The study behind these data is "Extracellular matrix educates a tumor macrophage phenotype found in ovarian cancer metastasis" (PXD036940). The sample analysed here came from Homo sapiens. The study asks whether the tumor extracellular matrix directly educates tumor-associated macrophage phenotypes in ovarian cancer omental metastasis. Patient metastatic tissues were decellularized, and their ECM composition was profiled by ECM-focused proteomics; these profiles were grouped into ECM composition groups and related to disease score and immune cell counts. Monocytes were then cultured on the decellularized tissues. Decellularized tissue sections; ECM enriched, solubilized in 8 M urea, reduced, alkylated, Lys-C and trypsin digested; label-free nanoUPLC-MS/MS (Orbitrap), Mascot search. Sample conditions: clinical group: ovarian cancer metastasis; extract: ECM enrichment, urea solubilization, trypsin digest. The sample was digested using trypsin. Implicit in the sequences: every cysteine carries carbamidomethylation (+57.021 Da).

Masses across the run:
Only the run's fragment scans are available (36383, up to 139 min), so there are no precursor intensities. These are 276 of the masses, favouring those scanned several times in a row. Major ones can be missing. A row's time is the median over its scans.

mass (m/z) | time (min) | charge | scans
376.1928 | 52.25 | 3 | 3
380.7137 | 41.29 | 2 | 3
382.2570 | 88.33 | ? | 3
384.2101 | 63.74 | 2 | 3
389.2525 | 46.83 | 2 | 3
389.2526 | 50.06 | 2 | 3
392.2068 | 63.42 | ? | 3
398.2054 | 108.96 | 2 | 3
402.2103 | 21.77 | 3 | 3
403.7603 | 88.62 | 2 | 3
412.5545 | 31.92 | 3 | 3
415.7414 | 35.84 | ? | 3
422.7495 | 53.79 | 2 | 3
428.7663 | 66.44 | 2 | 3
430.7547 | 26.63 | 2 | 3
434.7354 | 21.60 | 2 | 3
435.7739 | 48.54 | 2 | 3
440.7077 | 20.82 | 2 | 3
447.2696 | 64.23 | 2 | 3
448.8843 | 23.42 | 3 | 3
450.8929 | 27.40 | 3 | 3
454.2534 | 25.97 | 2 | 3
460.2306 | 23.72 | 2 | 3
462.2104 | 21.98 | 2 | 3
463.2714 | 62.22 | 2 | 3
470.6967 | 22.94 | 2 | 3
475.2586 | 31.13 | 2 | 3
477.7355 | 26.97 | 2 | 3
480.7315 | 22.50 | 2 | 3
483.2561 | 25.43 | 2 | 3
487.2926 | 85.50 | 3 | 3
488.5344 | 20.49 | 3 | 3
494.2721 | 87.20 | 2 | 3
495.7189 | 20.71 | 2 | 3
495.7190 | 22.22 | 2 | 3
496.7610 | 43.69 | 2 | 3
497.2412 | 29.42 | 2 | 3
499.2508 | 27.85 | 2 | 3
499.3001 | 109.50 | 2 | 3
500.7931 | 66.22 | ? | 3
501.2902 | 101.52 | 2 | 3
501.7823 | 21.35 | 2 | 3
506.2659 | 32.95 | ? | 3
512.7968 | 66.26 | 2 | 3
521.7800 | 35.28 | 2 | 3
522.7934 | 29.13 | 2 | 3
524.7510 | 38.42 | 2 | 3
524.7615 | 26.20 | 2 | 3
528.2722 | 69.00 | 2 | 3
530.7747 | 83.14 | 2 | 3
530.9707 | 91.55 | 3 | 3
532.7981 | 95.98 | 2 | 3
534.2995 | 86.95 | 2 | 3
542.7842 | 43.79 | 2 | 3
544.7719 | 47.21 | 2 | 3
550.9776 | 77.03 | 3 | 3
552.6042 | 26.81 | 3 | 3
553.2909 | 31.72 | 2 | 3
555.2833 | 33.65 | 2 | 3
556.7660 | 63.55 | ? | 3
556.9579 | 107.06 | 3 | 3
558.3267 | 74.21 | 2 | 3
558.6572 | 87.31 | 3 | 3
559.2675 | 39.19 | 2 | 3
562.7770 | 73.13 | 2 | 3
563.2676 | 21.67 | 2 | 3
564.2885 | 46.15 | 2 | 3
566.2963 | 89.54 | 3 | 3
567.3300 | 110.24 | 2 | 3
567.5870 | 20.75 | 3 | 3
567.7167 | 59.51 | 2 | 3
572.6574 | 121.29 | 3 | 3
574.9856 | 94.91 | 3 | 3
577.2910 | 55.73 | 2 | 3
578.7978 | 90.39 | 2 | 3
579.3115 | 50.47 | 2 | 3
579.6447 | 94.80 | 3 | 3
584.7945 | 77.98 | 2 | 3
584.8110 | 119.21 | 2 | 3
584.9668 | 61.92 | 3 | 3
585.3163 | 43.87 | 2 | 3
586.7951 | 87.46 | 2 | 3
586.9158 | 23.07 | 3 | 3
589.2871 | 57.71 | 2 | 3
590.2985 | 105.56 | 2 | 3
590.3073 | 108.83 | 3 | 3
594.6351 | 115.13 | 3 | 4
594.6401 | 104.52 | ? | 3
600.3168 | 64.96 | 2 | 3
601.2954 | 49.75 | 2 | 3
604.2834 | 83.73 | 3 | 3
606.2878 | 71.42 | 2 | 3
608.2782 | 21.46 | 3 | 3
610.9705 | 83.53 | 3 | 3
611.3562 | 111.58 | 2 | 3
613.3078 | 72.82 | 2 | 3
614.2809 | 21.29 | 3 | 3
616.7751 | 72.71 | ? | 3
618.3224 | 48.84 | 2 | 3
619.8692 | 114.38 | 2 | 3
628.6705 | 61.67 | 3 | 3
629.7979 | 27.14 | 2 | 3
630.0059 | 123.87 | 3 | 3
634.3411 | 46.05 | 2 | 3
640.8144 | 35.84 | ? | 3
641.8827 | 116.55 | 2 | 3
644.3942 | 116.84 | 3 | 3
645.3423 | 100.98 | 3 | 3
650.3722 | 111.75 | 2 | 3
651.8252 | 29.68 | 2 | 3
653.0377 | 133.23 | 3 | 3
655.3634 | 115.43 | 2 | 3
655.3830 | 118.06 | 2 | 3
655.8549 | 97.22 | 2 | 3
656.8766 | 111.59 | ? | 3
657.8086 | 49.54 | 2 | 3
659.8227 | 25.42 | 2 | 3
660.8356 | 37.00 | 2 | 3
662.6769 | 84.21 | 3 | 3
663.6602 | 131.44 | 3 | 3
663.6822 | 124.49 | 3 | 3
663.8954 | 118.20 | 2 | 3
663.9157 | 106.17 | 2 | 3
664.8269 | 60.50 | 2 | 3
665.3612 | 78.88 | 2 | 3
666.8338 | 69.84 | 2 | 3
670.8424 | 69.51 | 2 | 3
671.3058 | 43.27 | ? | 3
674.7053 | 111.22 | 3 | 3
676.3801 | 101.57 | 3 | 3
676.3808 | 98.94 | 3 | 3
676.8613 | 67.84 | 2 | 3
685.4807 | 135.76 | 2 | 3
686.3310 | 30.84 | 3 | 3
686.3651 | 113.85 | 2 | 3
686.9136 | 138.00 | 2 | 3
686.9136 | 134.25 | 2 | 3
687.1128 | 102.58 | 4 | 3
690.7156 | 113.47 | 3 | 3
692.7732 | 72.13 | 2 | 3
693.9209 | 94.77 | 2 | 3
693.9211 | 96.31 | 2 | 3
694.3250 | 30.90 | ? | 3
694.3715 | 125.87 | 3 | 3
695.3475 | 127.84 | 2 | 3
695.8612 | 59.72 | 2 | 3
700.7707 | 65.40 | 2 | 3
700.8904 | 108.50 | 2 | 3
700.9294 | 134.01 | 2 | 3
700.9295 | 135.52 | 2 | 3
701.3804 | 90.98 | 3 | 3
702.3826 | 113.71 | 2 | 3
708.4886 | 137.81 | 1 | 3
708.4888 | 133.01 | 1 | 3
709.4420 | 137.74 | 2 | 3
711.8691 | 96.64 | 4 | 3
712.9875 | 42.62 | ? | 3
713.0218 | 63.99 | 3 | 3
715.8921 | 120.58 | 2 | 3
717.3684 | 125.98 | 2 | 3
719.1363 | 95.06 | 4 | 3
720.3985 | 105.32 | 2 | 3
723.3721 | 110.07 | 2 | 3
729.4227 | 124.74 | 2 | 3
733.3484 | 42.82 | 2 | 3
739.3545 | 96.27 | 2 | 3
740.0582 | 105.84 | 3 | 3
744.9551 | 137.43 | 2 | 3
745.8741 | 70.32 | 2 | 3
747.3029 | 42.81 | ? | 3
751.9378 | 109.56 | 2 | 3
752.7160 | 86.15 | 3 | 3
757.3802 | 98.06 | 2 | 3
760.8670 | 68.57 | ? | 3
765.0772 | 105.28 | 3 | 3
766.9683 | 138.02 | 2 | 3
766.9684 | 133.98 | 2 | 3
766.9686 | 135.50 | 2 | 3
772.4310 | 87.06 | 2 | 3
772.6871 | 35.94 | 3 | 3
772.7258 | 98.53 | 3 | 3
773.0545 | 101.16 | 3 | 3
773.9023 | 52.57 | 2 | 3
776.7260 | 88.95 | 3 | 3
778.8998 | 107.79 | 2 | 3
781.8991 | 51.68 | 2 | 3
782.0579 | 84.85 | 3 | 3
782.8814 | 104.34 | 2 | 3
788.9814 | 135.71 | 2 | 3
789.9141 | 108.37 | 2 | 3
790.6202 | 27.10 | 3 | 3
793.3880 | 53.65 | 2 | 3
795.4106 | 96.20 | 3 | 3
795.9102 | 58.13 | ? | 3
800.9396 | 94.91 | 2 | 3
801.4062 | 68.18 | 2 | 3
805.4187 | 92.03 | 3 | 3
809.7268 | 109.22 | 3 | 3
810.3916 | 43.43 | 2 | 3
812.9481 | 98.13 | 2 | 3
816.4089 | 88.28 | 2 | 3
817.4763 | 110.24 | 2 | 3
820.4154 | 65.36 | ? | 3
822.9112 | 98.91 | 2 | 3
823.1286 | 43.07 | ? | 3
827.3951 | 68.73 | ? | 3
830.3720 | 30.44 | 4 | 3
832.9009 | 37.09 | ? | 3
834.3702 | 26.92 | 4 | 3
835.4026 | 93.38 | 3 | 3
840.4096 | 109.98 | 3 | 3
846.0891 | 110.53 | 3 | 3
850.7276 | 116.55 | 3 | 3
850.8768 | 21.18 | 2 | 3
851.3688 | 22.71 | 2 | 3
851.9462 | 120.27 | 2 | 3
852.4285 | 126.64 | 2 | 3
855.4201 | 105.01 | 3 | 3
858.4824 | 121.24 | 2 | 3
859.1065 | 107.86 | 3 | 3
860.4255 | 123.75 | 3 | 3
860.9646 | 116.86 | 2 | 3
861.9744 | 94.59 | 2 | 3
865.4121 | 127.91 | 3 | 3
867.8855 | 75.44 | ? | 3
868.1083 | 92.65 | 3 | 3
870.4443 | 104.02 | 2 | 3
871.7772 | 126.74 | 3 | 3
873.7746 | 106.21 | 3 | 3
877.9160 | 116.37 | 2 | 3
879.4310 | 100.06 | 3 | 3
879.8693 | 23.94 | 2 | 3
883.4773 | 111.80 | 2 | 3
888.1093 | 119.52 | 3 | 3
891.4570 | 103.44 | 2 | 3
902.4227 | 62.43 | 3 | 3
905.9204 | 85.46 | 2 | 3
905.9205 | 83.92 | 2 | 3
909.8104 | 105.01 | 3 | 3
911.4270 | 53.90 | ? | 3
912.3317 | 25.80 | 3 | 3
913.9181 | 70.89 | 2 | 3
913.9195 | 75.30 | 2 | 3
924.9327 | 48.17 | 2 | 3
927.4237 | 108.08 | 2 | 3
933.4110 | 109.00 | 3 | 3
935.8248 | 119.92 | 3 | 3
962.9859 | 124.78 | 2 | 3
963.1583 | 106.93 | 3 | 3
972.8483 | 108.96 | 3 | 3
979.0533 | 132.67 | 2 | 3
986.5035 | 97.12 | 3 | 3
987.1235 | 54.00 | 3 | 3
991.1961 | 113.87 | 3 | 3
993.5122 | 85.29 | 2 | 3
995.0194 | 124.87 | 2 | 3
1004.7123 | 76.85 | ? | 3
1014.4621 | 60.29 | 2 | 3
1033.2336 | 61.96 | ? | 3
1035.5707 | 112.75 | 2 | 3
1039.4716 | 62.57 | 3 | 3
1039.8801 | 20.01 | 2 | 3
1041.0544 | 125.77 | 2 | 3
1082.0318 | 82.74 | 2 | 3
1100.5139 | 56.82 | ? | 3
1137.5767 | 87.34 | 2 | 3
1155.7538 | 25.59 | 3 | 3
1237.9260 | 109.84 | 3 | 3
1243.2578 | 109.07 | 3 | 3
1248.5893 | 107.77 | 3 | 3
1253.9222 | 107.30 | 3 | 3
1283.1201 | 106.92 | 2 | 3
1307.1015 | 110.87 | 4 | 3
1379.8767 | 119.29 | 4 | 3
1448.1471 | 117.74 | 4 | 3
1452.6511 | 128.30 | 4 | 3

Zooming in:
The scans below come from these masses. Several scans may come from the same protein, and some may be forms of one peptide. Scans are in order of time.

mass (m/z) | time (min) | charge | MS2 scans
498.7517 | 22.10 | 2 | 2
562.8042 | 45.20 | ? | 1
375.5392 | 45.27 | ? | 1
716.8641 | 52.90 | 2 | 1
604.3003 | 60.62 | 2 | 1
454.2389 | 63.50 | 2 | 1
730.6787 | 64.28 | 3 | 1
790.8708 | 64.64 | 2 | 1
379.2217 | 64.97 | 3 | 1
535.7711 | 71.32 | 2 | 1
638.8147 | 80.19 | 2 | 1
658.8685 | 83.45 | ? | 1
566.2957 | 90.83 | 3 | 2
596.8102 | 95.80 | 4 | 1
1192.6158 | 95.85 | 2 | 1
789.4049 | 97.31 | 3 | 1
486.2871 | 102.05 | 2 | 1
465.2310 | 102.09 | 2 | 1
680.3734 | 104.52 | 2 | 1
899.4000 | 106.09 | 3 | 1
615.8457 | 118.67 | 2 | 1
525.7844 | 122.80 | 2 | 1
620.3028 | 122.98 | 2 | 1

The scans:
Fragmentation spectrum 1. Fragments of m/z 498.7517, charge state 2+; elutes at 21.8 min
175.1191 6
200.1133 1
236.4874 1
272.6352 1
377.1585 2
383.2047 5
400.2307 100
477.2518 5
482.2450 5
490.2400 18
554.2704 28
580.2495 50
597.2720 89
Assignment: [+43.0058]-RNPADPQR
Chance of being right: 80%
Ions assigned:
175.1191 6 y1
200.1133 1 b1
236.4874 1 ?
272.6352 1 ?
377.1585 2 ?
383.2047 5 y3-NH3
400.2307 100 y3
477.2518 5 ?
482.2450 5 b4
490.2400 18 p-NH3++
554.2704 28 ?
580.2495 50 b5-NH3
597.2720 89 b5

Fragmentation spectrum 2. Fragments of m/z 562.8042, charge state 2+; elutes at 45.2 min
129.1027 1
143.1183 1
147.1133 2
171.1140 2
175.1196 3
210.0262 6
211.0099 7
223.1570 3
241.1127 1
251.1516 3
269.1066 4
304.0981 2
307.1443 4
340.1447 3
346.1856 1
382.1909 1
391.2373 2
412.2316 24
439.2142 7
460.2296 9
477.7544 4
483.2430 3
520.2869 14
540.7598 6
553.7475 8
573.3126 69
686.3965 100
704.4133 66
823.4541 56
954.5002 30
Assignment: VAMHILNNGR
Chance of being right: 99%
Ions assigned:
129.1027 1 ?
143.1183 1 a2
147.1133 2 ?
171.1140 2 b2
175.1196 3 y1
210.0262 6 ?
211.0099 7 ?
223.1570 3 int HI-CO
241.1127 1 int MH-CO
251.1516 3 int HI
269.1066 4 int MH
304.0981 2 ?
307.1443 4 ?
340.1447 3 int AMH
346.1856 1 y3
382.1909 1 int MHI
391.2373 2 ?
412.2316 24 y7++
439.2142 7 b4
460.2296 9 y4
477.7544 4 y8++
483.2430 3 ?
520.2869 14 ?
540.7598 6 ?
553.7475 8 ?
573.3126 69 y5
686.3965 100 y6
704.4133 66 ?
823.4541 56 y7
954.5002 30 y8

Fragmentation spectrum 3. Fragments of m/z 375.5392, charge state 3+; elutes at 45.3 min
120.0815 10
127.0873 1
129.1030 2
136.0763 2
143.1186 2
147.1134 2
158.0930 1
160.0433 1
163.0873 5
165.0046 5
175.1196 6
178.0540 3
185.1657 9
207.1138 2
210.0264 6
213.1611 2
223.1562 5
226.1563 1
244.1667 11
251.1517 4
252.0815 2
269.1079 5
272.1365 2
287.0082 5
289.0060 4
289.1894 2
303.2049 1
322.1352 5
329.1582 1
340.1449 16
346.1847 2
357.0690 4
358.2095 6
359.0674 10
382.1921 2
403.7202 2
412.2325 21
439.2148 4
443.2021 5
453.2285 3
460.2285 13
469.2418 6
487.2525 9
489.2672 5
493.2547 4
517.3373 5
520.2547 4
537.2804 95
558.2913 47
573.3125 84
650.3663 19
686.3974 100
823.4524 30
The same neutral mass as scan 2, in a different charge state and at about the same time. The peaks in common include that scan's b4, y1, y3, y4, y5, y6, y7 and y7++.
Assignment: VAMHILNNGR
Chance of being right: 99%
Ions assigned:
120.0815 10 ?
127.0873 1 ?
129.1030 2 ?
136.0763 2 ?
143.1186 2 a2
147.1134 2 ?
158.0930 1 y1-NH3
160.0433 1 ?
163.0873 5 ?
165.0046 5 ?
175.1196 6 y1
178.0540 3 ?
185.1657 9 ?
207.1138 2 ?
210.0264 6 ?
213.1611 2 ?
223.1562 5 int HI-CO
226.1563 1 ?
244.1667 11 ?
251.1517 4 int HI
252.0815 2 ?
269.1079 5 int MH
272.1365 2 ?
287.0082 5 ?
289.0060 4 ?
289.1894 2 ?
303.2049 1 ?
322.1352 5 ?
329.1582 1 y3-NH3
340.1449 16 int AMH
346.1847 2 y3
357.0690 4 ?
358.2095 6 ?
359.0674 10 ?
382.1921 2 int MHI
403.7202 2 y7-NH3++
412.2325 21 y7++
439.2148 4 b4
443.2021 5 y4-NH3
453.2285 3 int AMHI
460.2285 13 y4
469.2418 6 y8-NH3++
487.2525 9 ?
489.2672 5 ?
493.2547 4 ?
517.3373 5 ?
520.2547 4 ?
537.2804 95 ?
558.2913 47 ?
573.3125 84 y5
650.3663 19 ?
686.3974 100 y6
823.4524 30 y7

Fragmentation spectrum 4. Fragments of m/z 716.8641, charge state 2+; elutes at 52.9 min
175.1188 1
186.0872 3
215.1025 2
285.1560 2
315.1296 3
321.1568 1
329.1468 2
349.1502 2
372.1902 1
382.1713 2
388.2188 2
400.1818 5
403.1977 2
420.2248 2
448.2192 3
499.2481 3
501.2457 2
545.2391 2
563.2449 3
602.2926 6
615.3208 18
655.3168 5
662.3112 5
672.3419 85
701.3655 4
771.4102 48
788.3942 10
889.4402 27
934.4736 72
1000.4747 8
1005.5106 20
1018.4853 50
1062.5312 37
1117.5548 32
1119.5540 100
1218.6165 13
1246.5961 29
Assignment: VDVGGAYVGPTQNR
Chance of being right: 99%
Ions assigned:
175.1188 1 y1
186.0872 3 int GGA
215.1025 2 b2
285.1560 2 int VGGA
315.1296 3 ?
321.1568 1 ?
329.1468 2 int DVGG
349.1502 2 int GGAY
372.1902 1 ?
382.1713 2 ?
388.2188 2 ?
400.1818 5 ?
403.1977 2 ?
420.2248 2 ?
448.2192 3 ?
499.2481 3 b6
501.2457 2 y4-NH3
545.2391 2 ?
563.2449 3 ?
602.2926 6 ?
615.3208 18 y5
655.3168 5 y6-NH3
662.3112 5 b7
672.3419 85 y6
701.3655 4 ?
771.4102 48 y7
788.3942 10 ?
889.4402 27 ?
934.4736 72 y8
1000.4747 8 ?
1005.5106 20 y9
1018.4853 50 ?
1062.5312 37 y10
1117.5548 32 ?
1119.5540 100 y11
1218.6165 13 y12
1246.5961 29 ?

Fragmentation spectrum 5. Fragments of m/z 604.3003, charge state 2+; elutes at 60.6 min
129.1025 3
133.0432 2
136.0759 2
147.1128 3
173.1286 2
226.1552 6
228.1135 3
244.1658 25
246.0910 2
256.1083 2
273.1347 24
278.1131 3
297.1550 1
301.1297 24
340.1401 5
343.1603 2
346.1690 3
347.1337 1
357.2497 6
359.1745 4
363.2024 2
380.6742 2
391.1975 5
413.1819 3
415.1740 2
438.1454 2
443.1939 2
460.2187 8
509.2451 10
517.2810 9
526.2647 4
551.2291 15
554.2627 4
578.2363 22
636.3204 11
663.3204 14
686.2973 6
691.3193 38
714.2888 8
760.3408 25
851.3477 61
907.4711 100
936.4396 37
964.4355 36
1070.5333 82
Assignment: HYGGYLCLPK
Chance of being right: 99%
Ions assigned:
129.1025 3 y1-H2O
133.0432 2 Imm-C(cam)
136.0759 2 Imm-Y
147.1128 3 y1
173.1286 2 ?
226.1552 6 y2-H2O
228.1135 3 ?
244.1658 25 y2
246.0910 2 ?
256.1083 2 ?
273.1347 24 a2
278.1131 3 int YGG
297.1550 1 ?
301.1297 24 b2
340.1401 5 b3-H2O
343.1603 2 ?
346.1690 3 ?
347.1337 1 ?
357.2497 6 y3
359.1745 4 ?
363.2024 2 ?
380.6742 2 ?
391.1975 5 int GGYL
413.1819 3 ?
415.1740 2 b4
438.1454 2 ?
443.1939 2 ?
460.2187 8 ?
509.2451 10 ?
517.2810 9 y4
526.2647 4 ?
551.2291 15 ?
554.2627 4 ?
578.2363 22 b5
636.3204 11 ?
663.3204 14 ?
686.2973 6 ?
691.3193 38 b6
714.2888 8 ?
760.3408 25 ?
851.3477 61 b7
907.4711 100 y8
936.4396 37 a8
964.4355 36 b8
1070.5333 82 y9

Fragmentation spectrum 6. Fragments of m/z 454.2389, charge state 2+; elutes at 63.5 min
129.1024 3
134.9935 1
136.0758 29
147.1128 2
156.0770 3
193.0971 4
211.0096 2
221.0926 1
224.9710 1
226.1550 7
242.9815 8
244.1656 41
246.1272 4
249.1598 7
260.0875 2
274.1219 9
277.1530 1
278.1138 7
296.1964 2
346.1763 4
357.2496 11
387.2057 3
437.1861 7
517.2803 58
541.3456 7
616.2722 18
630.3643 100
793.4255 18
Relative to scan 5, the neutral mass is about 300.12 Da lighter. Shared peaks include that scan's y1, y2, y3 and y4. Shifted by that mass: scan 5's b5 to 278.1138 (b3 here).
Assignment: GGYLCLPK
Chance of being right: 99%
Ions assigned:
129.1024 3 y1-H2O
134.9935 1 ?
136.0758 29 Imm-Y
147.1128 2 y1
156.0770 3 ?
193.0971 4 int GY-CO
211.0096 2 ?
221.0926 1 int GY
224.9710 1 ?
226.1550 7 y2-H2O
242.9815 8 ?
244.1656 41 y2
246.1272 4 int LC-CO
249.1598 7 int YL-CO
260.0875 2 ?
274.1219 9 int LC
277.1530 1 int YL
278.1138 7 b3
296.1964 2 ?
346.1763 4 ?
357.2496 11 y3
387.2057 3 int LCL
437.1861 7 int YLC
517.2803 58 y4
541.3456 7 ?
616.2722 18 ?
630.3643 100 y5
793.4255 18 y6

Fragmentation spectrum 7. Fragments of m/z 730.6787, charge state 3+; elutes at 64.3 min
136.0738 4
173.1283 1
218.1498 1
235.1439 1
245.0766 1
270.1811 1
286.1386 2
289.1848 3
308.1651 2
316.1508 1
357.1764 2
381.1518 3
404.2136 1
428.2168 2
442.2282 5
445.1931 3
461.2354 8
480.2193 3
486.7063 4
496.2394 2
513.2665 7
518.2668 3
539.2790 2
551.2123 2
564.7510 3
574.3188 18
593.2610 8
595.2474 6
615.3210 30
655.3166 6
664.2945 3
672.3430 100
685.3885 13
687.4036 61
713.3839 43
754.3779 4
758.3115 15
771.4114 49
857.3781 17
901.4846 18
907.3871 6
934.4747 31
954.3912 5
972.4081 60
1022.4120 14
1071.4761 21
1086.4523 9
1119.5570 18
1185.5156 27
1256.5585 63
Relative to scan 4, this peptide measures about 757.30 Da heavier. Shared peaks include that scan's y5, y6, y7, y8 and y11. Shifted by that mass: scan 4's b2 to 972.4081 (b8 here), b6 to 1256.5585 (b12 here).
Assignment: NEHVDYVDVGGAYVGPTQNR
Chance of being right: 99%
Ions assigned:
136.0738 4 Imm-Y
173.1283 1 ?
218.1498 1 ?
235.1439 1 ?
245.0766 1 ?
270.1811 1 ?
286.1386 2 ?
289.1848 3 ?
308.1651 2 y5++
316.1508 1 ?
357.1764 2 ?
381.1518 3 b3
404.2136 1 ?
428.2168 2 ?
442.2282 5 ?
445.1931 3 ?
461.2354 8 ?
480.2193 3 b4
486.7063 4 b8++
496.2394 2 ?
513.2665 7 ?
518.2668 3 y4
539.2790 2 ?
551.2123 2 ?
564.7510 3 b10++
574.3188 18 ?
593.2610 8 b11++
595.2474 6 b5
615.3210 30 y5
655.3166 6 y6-NH3
664.2945 3 ?
672.3430 100 y6
685.3885 13 ?
687.4036 61 ?
713.3839 43 ?
754.3779 4 y7-NH3
758.3115 15 b6
771.4114 49 y7
857.3781 17 b7
901.4846 18 ?
907.3871 6 ?
934.4747 31 y8
954.3912 5 b8-H2O
972.4081 60 b8
1022.4120 14 ?
1071.4761 21 b9
1086.4523 9 ?
1119.5570 18 y11
1185.5156 27 b11
1256.5585 63 b12

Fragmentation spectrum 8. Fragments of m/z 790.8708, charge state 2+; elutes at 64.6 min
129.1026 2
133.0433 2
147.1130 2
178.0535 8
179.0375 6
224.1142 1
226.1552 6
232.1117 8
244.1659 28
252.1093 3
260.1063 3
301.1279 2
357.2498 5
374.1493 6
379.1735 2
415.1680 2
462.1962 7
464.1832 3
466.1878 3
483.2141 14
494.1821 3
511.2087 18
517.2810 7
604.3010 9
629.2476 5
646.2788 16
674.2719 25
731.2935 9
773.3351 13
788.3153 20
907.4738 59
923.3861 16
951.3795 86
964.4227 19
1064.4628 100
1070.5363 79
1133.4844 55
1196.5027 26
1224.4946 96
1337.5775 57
Relative to scan 5, the neutral mass is about 373.14 Da heavier. Recurring here: that scan's y1, y2, y3, y4, y8 and y9. Shifted by that mass: scan 5's b2 to 674.2719 (b5 here), b4 to 788.3153 (b7 here), b5 to 951.3795 (b8 here), b6 to 1064.4628 (b9 here), b7 to 1224.4946 (b10 here).
Assignment: CVNHYGGYLCLPK
Chance of being right: 99%
Ions assigned:
129.1026 2 y1-H2O
133.0433 2 a1
147.1130 2 y1
178.0535 8 ?
179.0375 6 ?
224.1142 1 int NH-CO
226.1552 6 y2-H2O
232.1117 8 a2
244.1659 28 y2
252.1093 3 int NH
260.1063 3 b2
301.1279 2 int HY
357.2498 5 y3
374.1493 6 b3
379.1735 2 ?
415.1680 2 ?
462.1962 7 ?
464.1832 3 ?
466.1878 3 ?
483.2141 14 a4
494.1821 3 b4-NH3
511.2087 18 b4
517.2810 7 y4
604.3010 9 y10++
629.2476 5 ?
646.2788 16 a5
674.2719 25 b5
731.2935 9 b6
773.3351 13 ?
788.3153 20 b7
907.4738 59 y8
923.3861 16 a8
951.3795 86 b8
964.4227 19 ?
1064.4628 100 b9
1070.5363 79 y9
1133.4844 55 ?
1196.5027 26 a10
1224.4946 96 b10
1337.5775 57 b11

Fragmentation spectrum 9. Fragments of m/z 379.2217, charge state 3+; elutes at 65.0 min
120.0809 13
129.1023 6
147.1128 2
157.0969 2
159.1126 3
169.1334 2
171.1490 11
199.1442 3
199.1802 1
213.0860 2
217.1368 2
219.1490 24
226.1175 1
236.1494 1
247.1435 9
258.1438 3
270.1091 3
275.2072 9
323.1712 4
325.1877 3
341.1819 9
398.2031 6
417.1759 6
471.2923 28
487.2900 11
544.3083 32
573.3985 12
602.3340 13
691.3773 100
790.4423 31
Assignment: VVFVFGPDKK
Chance of being right: 99%
Ions assigned:
120.0809 13 Imm-F
129.1023 6 y1-H2O
147.1128 2 y1
157.0969 2 ?
159.1126 3 ?
169.1334 2 ?
171.1490 11 a2
199.1442 3 b2
199.1802 1 ?
213.0860 2 int PD
217.1368 2 ?
219.1490 24 int VF-CO
226.1175 1 ?
236.1494 1 ?
247.1435 9 int VF
258.1438 3 ?
270.1091 3 int GPD
275.2072 9 y2
323.1712 4 ?
325.1877 3 ?
341.1819 9 int PDK
398.2031 6 int GPDK
417.1759 6 int FGPD
471.2923 28 ?
487.2900 11 y4
544.3083 32 y5
573.3985 12 ?
602.3340 13 ?
691.3773 100 y6
790.4423 31 y7

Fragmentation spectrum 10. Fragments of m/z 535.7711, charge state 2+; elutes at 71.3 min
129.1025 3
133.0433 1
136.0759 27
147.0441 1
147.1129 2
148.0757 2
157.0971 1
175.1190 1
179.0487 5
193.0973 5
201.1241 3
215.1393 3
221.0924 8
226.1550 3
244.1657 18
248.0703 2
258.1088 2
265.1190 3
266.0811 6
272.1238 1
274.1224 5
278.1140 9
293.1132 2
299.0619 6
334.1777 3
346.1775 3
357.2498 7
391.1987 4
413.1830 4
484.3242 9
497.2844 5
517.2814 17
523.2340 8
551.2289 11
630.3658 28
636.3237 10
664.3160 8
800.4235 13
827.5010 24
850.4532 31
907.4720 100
Compared with scan 5, this peptide measures about 137.06 Da lighter. The peaks in common include scan 5's y1, y2, y3, y4 and y8. Shifted by that mass: scan 5's b4 to 278.1140 (b3 here).
Assignment: YGGYLCLPK
Chance of being right: 99%
Ions assigned:
129.1025 3 y1-H2O
133.0433 1 Imm-C(cam)
136.0759 27 Imm-Y
147.0441 1 ?
147.1129 2 y1
148.0757 2 ?
157.0971 1 ?
175.1190 1 ?
179.0487 5 ?
193.0973 5 a2
201.1241 3 ?
215.1393 3 ?
221.0924 8 b2
226.1550 3 y2-H2O
244.1657 18 y2
248.0703 2 ?
258.1088 2 ?
265.1190 3 ?
266.0811 6 ?
272.1238 1 ?
274.1224 5 int LC
278.1140 9 b3
293.1132 2 ?
299.0619 6 ?
334.1777 3 int GYL
346.1775 3 ?
357.2498 7 y3
391.1987 4 int GGYL
413.1830 4 ?
484.3242 9 ?
497.2844 5 ?
517.2814 17 y4
523.2340 8 ?
551.2289 11 ?
630.3658 28 y5
636.3237 10 ?
664.3160 8 ?
800.4235 13 ?
827.5010 24 ?
850.4532 31 y7
907.4720 100 y8

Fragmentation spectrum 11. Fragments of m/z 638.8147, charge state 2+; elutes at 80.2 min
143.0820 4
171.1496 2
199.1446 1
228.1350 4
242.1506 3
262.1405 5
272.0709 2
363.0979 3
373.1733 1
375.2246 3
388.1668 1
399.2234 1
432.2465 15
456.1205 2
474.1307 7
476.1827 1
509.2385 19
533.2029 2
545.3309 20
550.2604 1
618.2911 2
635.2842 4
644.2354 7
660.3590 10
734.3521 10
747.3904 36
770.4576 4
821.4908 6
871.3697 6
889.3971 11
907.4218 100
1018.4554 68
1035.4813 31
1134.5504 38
Assignment: [+43.0058]-VVQCSDLGLDK
Chance of being right: 85%
Ions assigned:
143.0820 4 b1
171.1496 2 ?
199.1446 1 ?
228.1350 4 int VQ
242.1506 3 b2
262.1405 5 y2
272.0709 2 ?
363.0979 3 int CSD
373.1733 1 int SDLG
375.2246 3 y3
388.1668 1 int VQC
399.2234 1 int DLGL
432.2465 15 y4
456.1205 2 ?
474.1307 7 ?
476.1827 1 int CSDL
509.2385 19 y9-H2O++
533.2029 2 ?
545.3309 20 y5
550.2604 1 ?
618.2911 2 ?
635.2842 4 ?
644.2354 7 ?
660.3590 10 y6
734.3521 10 ?
747.3904 36 y7
770.4576 4 ?
821.4908 6 ?
871.3697 6 ?
889.3971 11 ?
907.4218 100 y8
1018.4554 68 y9-NH3
1035.4813 31 y9
1134.5504 38 y10

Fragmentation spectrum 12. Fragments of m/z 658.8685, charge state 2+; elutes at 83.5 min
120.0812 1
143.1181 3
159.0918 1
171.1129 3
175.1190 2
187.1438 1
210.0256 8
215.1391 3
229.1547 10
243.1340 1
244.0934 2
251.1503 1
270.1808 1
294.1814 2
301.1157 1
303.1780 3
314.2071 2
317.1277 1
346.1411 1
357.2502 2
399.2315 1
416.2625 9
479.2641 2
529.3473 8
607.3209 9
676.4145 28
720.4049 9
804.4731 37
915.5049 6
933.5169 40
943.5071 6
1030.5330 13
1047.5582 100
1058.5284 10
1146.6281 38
Assignment: GIVNEQFLLQR
Chance of being right: 99%
Ions assigned:
120.0812 1 Imm-F
143.1181 3 a2
159.0918 1 ?
171.1129 3 b2
175.1190 2 y1
187.1438 1 ?
210.0256 8 ?
215.1391 3 ?
229.1547 10 ?
243.1340 1 ?
244.0934 2 int NE
251.1503 1 ?
270.1808 1 b3
294.1814 2 ?
301.1157 1 ?
303.1780 3 y2
314.2071 2 ?
317.1277 1 ?
346.1411 1 ?
357.2502 2 ?
399.2315 1 y3-NH3
416.2625 9 y3
479.2641 2 ?
529.3473 8 y4
607.3209 9 ?
676.4145 28 y5
720.4049 9 ?
804.4731 37 y6
915.5049 6 y7-H2O
933.5169 40 y7
943.5071 6 ?
1030.5330 13 y8-NH3
1047.5582 100 y8
1058.5284 10 ?
1146.6281 38 y9

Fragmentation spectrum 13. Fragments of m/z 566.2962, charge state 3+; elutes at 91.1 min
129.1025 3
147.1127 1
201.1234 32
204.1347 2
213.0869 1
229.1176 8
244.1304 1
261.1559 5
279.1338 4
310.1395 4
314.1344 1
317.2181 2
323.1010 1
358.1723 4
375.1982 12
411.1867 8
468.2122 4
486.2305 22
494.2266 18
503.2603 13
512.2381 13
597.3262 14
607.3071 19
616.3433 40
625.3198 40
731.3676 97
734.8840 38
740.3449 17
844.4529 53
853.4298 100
Assignment: DLPPDTTLLDLQNNK
Chance of being right: 99%
Ions assigned:
129.1025 3 y1-H2O
147.1127 1 y1
201.1234 32 a2
204.1347 2 ?
213.0869 1 int PD
229.1176 8 b2
244.1304 1 y2-NH3
261.1559 5 y2
279.1338 4 ?
310.1395 4 int PPD
314.1344 1 int PDT
317.2181 2 ?
323.1010 1 ?
358.1723 4 y3-NH3
375.1982 12 y3
411.1867 8 int PPDT
468.2122 4 ?
486.2305 22 y4-NH3
494.2266 18 ?
503.2603 13 y4
512.2381 13 int PPDTT
597.3262 14 ?
607.3071 19 ?
616.3433 40 y5
625.3198 40 int PPDTTL
731.3676 97 y6
734.8840 38 y13++
740.3449 17 b7
844.4529 53 y7
853.4298 100 b8

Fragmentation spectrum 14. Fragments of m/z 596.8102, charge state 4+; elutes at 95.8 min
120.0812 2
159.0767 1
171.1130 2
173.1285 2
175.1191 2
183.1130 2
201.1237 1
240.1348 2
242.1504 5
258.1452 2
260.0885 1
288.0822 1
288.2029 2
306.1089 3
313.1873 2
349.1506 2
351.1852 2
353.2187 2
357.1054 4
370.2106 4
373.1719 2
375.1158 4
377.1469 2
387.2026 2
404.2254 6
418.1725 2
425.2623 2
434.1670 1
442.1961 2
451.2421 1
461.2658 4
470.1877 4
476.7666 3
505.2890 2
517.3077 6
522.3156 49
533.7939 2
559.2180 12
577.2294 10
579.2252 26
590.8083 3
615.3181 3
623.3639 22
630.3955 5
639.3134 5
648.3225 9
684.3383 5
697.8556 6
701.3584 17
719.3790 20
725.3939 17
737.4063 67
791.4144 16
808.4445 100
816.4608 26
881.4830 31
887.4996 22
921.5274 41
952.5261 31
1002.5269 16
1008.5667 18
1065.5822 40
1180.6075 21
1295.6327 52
Assignment: LGLSFNSISAVDN[+0.9840]GSLANTPHLR
Chance of being right: 95%
Ions assigned:
120.0812 2 Imm-F
159.0767 1 int SA
171.1130 2 b2
173.1285 2 int LS-CO
175.1191 2 y1
183.1130 2 int LS-H2O
201.1237 1 int LS
240.1348 2 int GLS-H2O
242.1504 5 ?
258.1452 2 int GLS
260.0885 1 int N[+0.9840]GS
288.0822 1 int DN[+0.9840]G
288.2029 2 y2
306.1089 3 ?
313.1873 2 ?
349.1506 2 int SFN
351.1852 2 ?
353.2187 2 b4-H2O
357.1054 4 ?
370.2106 4 ?
373.1719 2 int SAVD
375.1158 4 int DN[+0.9840]GS
377.1469 2 ?
387.2026 2 ?
404.2254 6 ?
418.1725 2 ?
425.2623 2 y3
434.1670 1 ?
442.1961 2 ?
451.2421 1 ?
461.2658 4 y8++
470.1877 4 ?
476.7666 3 ?
505.2890 2 y4-NH3
517.3077 6 ?
522.3156 49 y4
533.7939 2 ?
559.2180 12 ?
577.2294 10 ?
579.2252 26 ?
590.8083 3 y11++
615.3181 3 b6-NH3
623.3639 22 y5
630.3955 5 ?
639.3134 5 y12-H2O++
648.3225 9 y12++
684.3383 5 ?
697.8556 6 y13++
701.3584 17 b7-H2O
719.3790 20 b7
725.3939 17 ?
737.4063 67 y6
791.4144 16 y7-NH3
808.4445 100 y7
816.4608 26 ?
881.4830 31 ?
887.4996 22 ?
921.5274 41 y8
952.5261 31 ?
1002.5269 16 ?
1008.5667 18 y9
1065.5822 40 y10
1180.6075 21 y11
1295.6327 52 y12

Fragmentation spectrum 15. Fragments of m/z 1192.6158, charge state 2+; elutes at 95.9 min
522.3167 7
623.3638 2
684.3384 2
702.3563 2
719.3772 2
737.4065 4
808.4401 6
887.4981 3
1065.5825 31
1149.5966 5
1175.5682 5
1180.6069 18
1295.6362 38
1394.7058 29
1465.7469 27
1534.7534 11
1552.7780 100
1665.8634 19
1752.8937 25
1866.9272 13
Same neutral mass as scan 14, in a different charge state and at about the same time. Recurring here: scan 14's b7, y4, y5, y6, y7, y10, y11 and y12.
Assignment: LGLSFNSISAVDN[+0.9840]GSLANTPHLR
Chance of being right: 99%
Ions assigned:
522.3167 7 y4
623.3638 2 y5
684.3384 2 ?
702.3563 2 ?
719.3772 2 b7
737.4065 4 y6
808.4401 6 y7
887.4981 3 ?
1065.5825 31 y10
1149.5966 5 ?
1175.5682 5 ?
1180.6069 18 y11
1295.6362 38 y12
1394.7058 29 y13
1465.7469 27 y14
1534.7534 11 y15-H2O
1552.7780 100 y15
1665.8634 19 y16
1752.8937 25 y17
1866.9272 13 y18

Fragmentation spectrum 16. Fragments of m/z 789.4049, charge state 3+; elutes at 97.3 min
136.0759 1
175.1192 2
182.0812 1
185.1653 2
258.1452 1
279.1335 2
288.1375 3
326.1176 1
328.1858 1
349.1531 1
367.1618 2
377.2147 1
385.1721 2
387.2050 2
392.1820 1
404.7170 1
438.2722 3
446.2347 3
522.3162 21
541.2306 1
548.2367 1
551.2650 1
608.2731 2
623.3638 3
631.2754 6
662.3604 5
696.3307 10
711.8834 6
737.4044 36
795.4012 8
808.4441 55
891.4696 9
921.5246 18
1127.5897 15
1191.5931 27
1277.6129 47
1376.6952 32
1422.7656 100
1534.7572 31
Assignment: LGLSFNSISAVDN[-17.0265]GSLANTPHLR
Chance of being right: 35%
Ions assigned:
136.0759 1 ?
175.1192 2 y1
182.0812 1 ?
185.1653 2 ?
258.1452 1 int GLS
279.1335 2 ?
288.1375 3 ?
326.1176 1 ?
328.1858 1 ?
349.1531 1 int SFN
367.1618 2 ?
377.2147 1 ?
385.1721 2 ?
387.2050 2 ?
392.1820 1 ?
404.7170 1 ?
438.2722 3 ?
446.2347 3 ?
522.3162 21 y4
541.2306 1 ?
548.2367 1 ?
551.2650 1 ?
608.2731 2 ?
623.3638 3 y5
631.2754 6 ?
662.3604 5 ?
696.3307 10 ?
711.8834 6 ?
737.4044 36 y6
795.4012 8 ?
808.4441 55 y7
891.4696 9 ?
921.5246 18 y8
1127.5897 15 ?
1191.5931 27 ?
1277.6129 47 y12
1376.6952 32 y13
1422.7656 100 ?
1534.7572 31 y15

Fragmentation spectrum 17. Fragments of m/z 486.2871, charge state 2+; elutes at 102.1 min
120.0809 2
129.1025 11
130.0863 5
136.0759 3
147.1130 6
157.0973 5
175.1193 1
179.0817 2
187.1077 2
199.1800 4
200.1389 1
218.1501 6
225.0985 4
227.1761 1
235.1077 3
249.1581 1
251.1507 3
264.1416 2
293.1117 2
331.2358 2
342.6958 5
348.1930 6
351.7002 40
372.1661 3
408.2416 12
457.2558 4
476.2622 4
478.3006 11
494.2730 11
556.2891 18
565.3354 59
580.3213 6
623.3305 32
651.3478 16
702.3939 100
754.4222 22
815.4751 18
Assignment: [+43.0058]-LLHSFLAK
Chance of being right: 90%
Ions assigned:
120.0809 2 Imm-F
129.1025 11 a1
130.0863 5 y1-NH3
136.0759 3 ?
147.1130 6 y1
157.0973 5 b1
175.1193 1 ?
179.0817 2 ?
187.1077 2 ?
199.1800 4 ?
200.1389 1 y2-H2O
218.1501 6 y2
225.0985 4 int HS
227.1761 1 ?
235.1077 3 int SF
249.1581 1 ?
251.1507 3 int LH
264.1416 2 ?
293.1117 2 ?
331.2358 2 y3
342.6958 5 y6-H2O++
348.1930 6 int SFL
351.7002 40 y6++
372.1661 3 int HSF
408.2416 12 y7++
457.2558 4 ?
476.2622 4 b4-H2O
478.3006 11 y4
494.2730 11 b4
556.2891 18 ?
565.3354 59 y5
580.3213 6 ?
623.3305 32 b5-H2O
651.3478 16 ?
702.3939 100 y6
754.4222 22 b6
815.4751 18 y7

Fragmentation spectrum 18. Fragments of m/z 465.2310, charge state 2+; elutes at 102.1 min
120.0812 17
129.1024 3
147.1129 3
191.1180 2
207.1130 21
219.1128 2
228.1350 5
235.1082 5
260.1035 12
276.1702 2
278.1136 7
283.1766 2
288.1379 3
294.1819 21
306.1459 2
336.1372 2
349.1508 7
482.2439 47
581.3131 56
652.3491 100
Assignment: [+43.0058]-SFAVGMFK
Chance of being right: 90%
Ions assigned:
120.0812 17 Imm-F
129.1024 3 y1-H2O
147.1129 3 y1
191.1180 2 int FA-CO
207.1130 21 ?
219.1128 2 int FA
228.1350 5 int AVG
235.1082 5 ?
260.1035 12 b2-H2O
276.1702 2 y2-H2O
278.1136 7 b2
283.1766 2 ?
288.1379 3 int VGM
294.1819 21 y2
306.1459 2 ?
336.1372 2 int GMF
349.1508 7 b3
482.2439 47 y4
581.3131 56 y5
652.3491 100 y6

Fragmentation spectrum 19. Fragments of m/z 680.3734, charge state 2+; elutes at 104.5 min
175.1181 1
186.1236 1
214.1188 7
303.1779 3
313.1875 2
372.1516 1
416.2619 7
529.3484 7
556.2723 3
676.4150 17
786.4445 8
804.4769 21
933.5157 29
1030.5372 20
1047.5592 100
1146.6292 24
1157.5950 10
Against scan 12, the neutral mass is about 43.01 Da heavier. The peaks in common include that scan's y2, y3, y4, y5, y6, y7, y8 and y9. Moved by the same mass: that scan's b2 to 214.1188, b3 to 313.1875.
Assignment: [+43.0058]-GIVNEQFLLQR
Chance of being right: 85%
Ions assigned:
175.1181 1 y1
186.1236 1 a2
214.1188 7 b2
303.1779 3 y2
313.1875 2 b3
372.1516 1 int NEQ
416.2619 7 y3
529.3484 7 y4
556.2723 3 b5
676.4150 17 y5
786.4445 8 ?
804.4769 21 y6
933.5157 29 y7
1030.5372 20 y8-NH3
1047.5592 100 y8
1146.6292 24 y9
1157.5950 10 ?

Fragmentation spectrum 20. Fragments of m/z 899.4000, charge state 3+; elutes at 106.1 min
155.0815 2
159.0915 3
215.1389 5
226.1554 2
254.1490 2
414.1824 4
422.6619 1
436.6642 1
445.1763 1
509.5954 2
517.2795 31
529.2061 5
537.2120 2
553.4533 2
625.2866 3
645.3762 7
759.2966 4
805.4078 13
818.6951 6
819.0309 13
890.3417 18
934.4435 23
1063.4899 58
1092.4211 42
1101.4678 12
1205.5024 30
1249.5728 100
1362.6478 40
Assignment: ELPGVCN[+0.9840]ETMMALWEECKPCLK
Chance of being right: 90%
Ions assigned:
155.0815 2 int PG
159.0915 3 Imm-W
215.1389 5 a2
226.1554 2 int KP
254.1490 2 int PGV
414.1824 4 int PGVC
422.6619 1 ?
436.6642 1 ?
445.1763 1 ?
509.5954 2 ?
517.2795 31 y4
529.2061 5 int PGVCN[+0.9840]
537.2120 2 ?
553.4533 2 ?
625.2866 3 y9++
645.3762 7 y5
759.2966 4 ?
805.4078 13 y6
818.6951 6 y20+++
819.0309 13 y20+++ iso1
890.3417 18 ?
934.4435 23 y7
1063.4899 58 y8
1092.4211 42 ?
1101.4678 12 ?
1205.5024 30 ?
1249.5728 100 y9
1362.6478 40 y10

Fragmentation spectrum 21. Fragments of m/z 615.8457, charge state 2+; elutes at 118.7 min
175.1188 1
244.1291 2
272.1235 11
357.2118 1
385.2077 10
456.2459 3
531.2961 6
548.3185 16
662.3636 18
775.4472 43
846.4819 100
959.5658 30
Assignment: [+43.0058]-DIIALNPLYR
Chance of being right: 85%
Ions assigned:
175.1188 1 y1
244.1291 2 a2
272.1235 11 b2
357.2118 1 a3
385.2077 10 b3
456.2459 3 b4
531.2961 6 y4-NH3
548.3185 16 y4
662.3636 18 y5
775.4472 43 y6
846.4819 100 y7
959.5658 30 y8

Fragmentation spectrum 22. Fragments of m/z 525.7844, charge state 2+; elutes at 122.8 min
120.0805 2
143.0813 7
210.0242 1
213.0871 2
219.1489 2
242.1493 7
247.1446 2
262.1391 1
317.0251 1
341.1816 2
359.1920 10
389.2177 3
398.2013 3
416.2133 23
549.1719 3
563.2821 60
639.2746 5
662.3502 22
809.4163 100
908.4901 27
Assignment: [+43.0058]-VVFVFGPDK
Chance of being right: 85%
Ions assigned:
120.0805 2 Imm-F
143.0813 7 b1
210.0242 1 ?
213.0871 2 int PD
219.1489 2 int VF-CO
242.1493 7 b2
247.1446 2 int VF
262.1391 1 y2
317.0251 1 ?
341.1816 2 y3-H2O
359.1920 10 y3
389.2177 3 b3
398.2013 3 y4-H2O
416.2133 23 y4
549.1719 3 ?
563.2821 60 y5
639.2746 5 ?
662.3502 22 y6
809.4163 100 y7
908.4901 27 y8

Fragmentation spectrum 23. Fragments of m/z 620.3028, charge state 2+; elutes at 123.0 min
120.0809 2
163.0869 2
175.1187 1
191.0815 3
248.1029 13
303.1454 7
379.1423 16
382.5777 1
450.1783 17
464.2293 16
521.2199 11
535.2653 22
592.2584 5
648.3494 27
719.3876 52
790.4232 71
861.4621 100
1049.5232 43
Assignment: [+43.0058]-FGMAAALAGTMR
Chance of being right: 90%
Ions assigned:
120.0809 2 Imm-F
163.0869 2 a1
175.1187 1 y1
191.0815 3 b1
248.1029 13 b2
303.1454 7 ?
379.1423 16 b3
382.5777 1 ?
450.1783 17 b4
464.2293 16 y4
521.2199 11 b5
535.2653 22 y5
592.2584 5 b6
648.3494 27 y6
719.3876 52 y7
790.4232 71 y8
861.4621 100 y9
1049.5232 43 y11

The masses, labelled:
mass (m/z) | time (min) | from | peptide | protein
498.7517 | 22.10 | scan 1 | [+43.0058]-RNPADPQR (uncertain) | EFEMP1, if the peptide is right
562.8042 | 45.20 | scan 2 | VAMHILNNGR | ACADVL
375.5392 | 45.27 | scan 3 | VAMHILNNGR | ACADVL
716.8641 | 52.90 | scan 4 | VDVGGAYVGPTQNR | MAOA
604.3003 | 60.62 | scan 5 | HYGGYLCLPK | EFEMP1
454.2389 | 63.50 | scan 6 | GGYLCLPK | EFEMP1
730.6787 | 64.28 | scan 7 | NEHVDYVDVGGAYVGPTQNR | MAOA
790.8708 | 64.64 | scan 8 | CVNHYGGYLCLPK | EFEMP1
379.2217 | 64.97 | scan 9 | VVFVFGPDKK | PRDX6
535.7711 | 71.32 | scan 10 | YGGYLCLPK | EFEMP1
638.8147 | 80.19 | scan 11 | [+43.0058]-VVQCSDLGLDK | DCN
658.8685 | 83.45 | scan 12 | GIVNEQFLLQR | ACADVL
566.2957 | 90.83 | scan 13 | DLPPDTTLLDLQNNK | DCN
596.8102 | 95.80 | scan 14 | LGLSFNSISAVDN[+0.9840]GSLANTPHLR | DCN
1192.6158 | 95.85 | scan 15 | LGLSFNSISAVDN[+0.9840]GSLANTPHLR | DCN
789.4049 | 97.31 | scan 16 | LGLSFNSISAVDN[-17.0265]GSLANTPHLR (only a guess) | DCN, if the peptide is right
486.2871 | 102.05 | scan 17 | [+43.0058]-LLHSFLAK | ACOT9
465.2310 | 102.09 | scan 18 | [+43.0058]-SFAVGMFK | ACADVL
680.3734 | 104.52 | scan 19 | [+43.0058]-GIVNEQFLLQR | ACADVL
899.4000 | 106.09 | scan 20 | ELPGVCN[+0.9840]ETMMALWEECKPCLK | CLU
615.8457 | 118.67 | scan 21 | [+43.0058]-DIIALNPLYR | LONP1
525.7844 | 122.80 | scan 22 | [+43.0058]-VVFVFGPDK | PRDX6
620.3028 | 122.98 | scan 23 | [+43.0058]-FGMAAALAGTMR | ACADVL

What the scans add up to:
- Scans 2, 3, 12, 18, 19 and 23: 4 peptides of Very long-chain specific acyl-CoA dehydrogenase, mitochondrial (ACADVL, P49748). These scans cover residues 72-79, 332-353 and 557-567 of its 655 residues.
- Scans 4 and 7: 2 peptides of Amine oxidase [flavin-containing] A (MAOA, P21397). These scans cover residues 57-76 of its 527 residues.
- Scans 5, 6, 8 and 10: 4 peptides of EGF-containing fibulin-like extracellular matrix protein 1 (EFEMP1, Q12805). These scans cover residues 61-73 of its 493 residues. Scan 1 may belong here too.
- Scans 9 and 22: 2 peptides of Peroxiredoxin-6 (PRDX6, P30041). These scans cover residues 133-142 of its 224 residues.
- Scans 11, 13, 14 and 15: 3 peptides of Decorin (DCN, P07585). These scans cover residues 64-74, 78-92 and 250-272 of its 359 residues. Scan 16 may belong here too.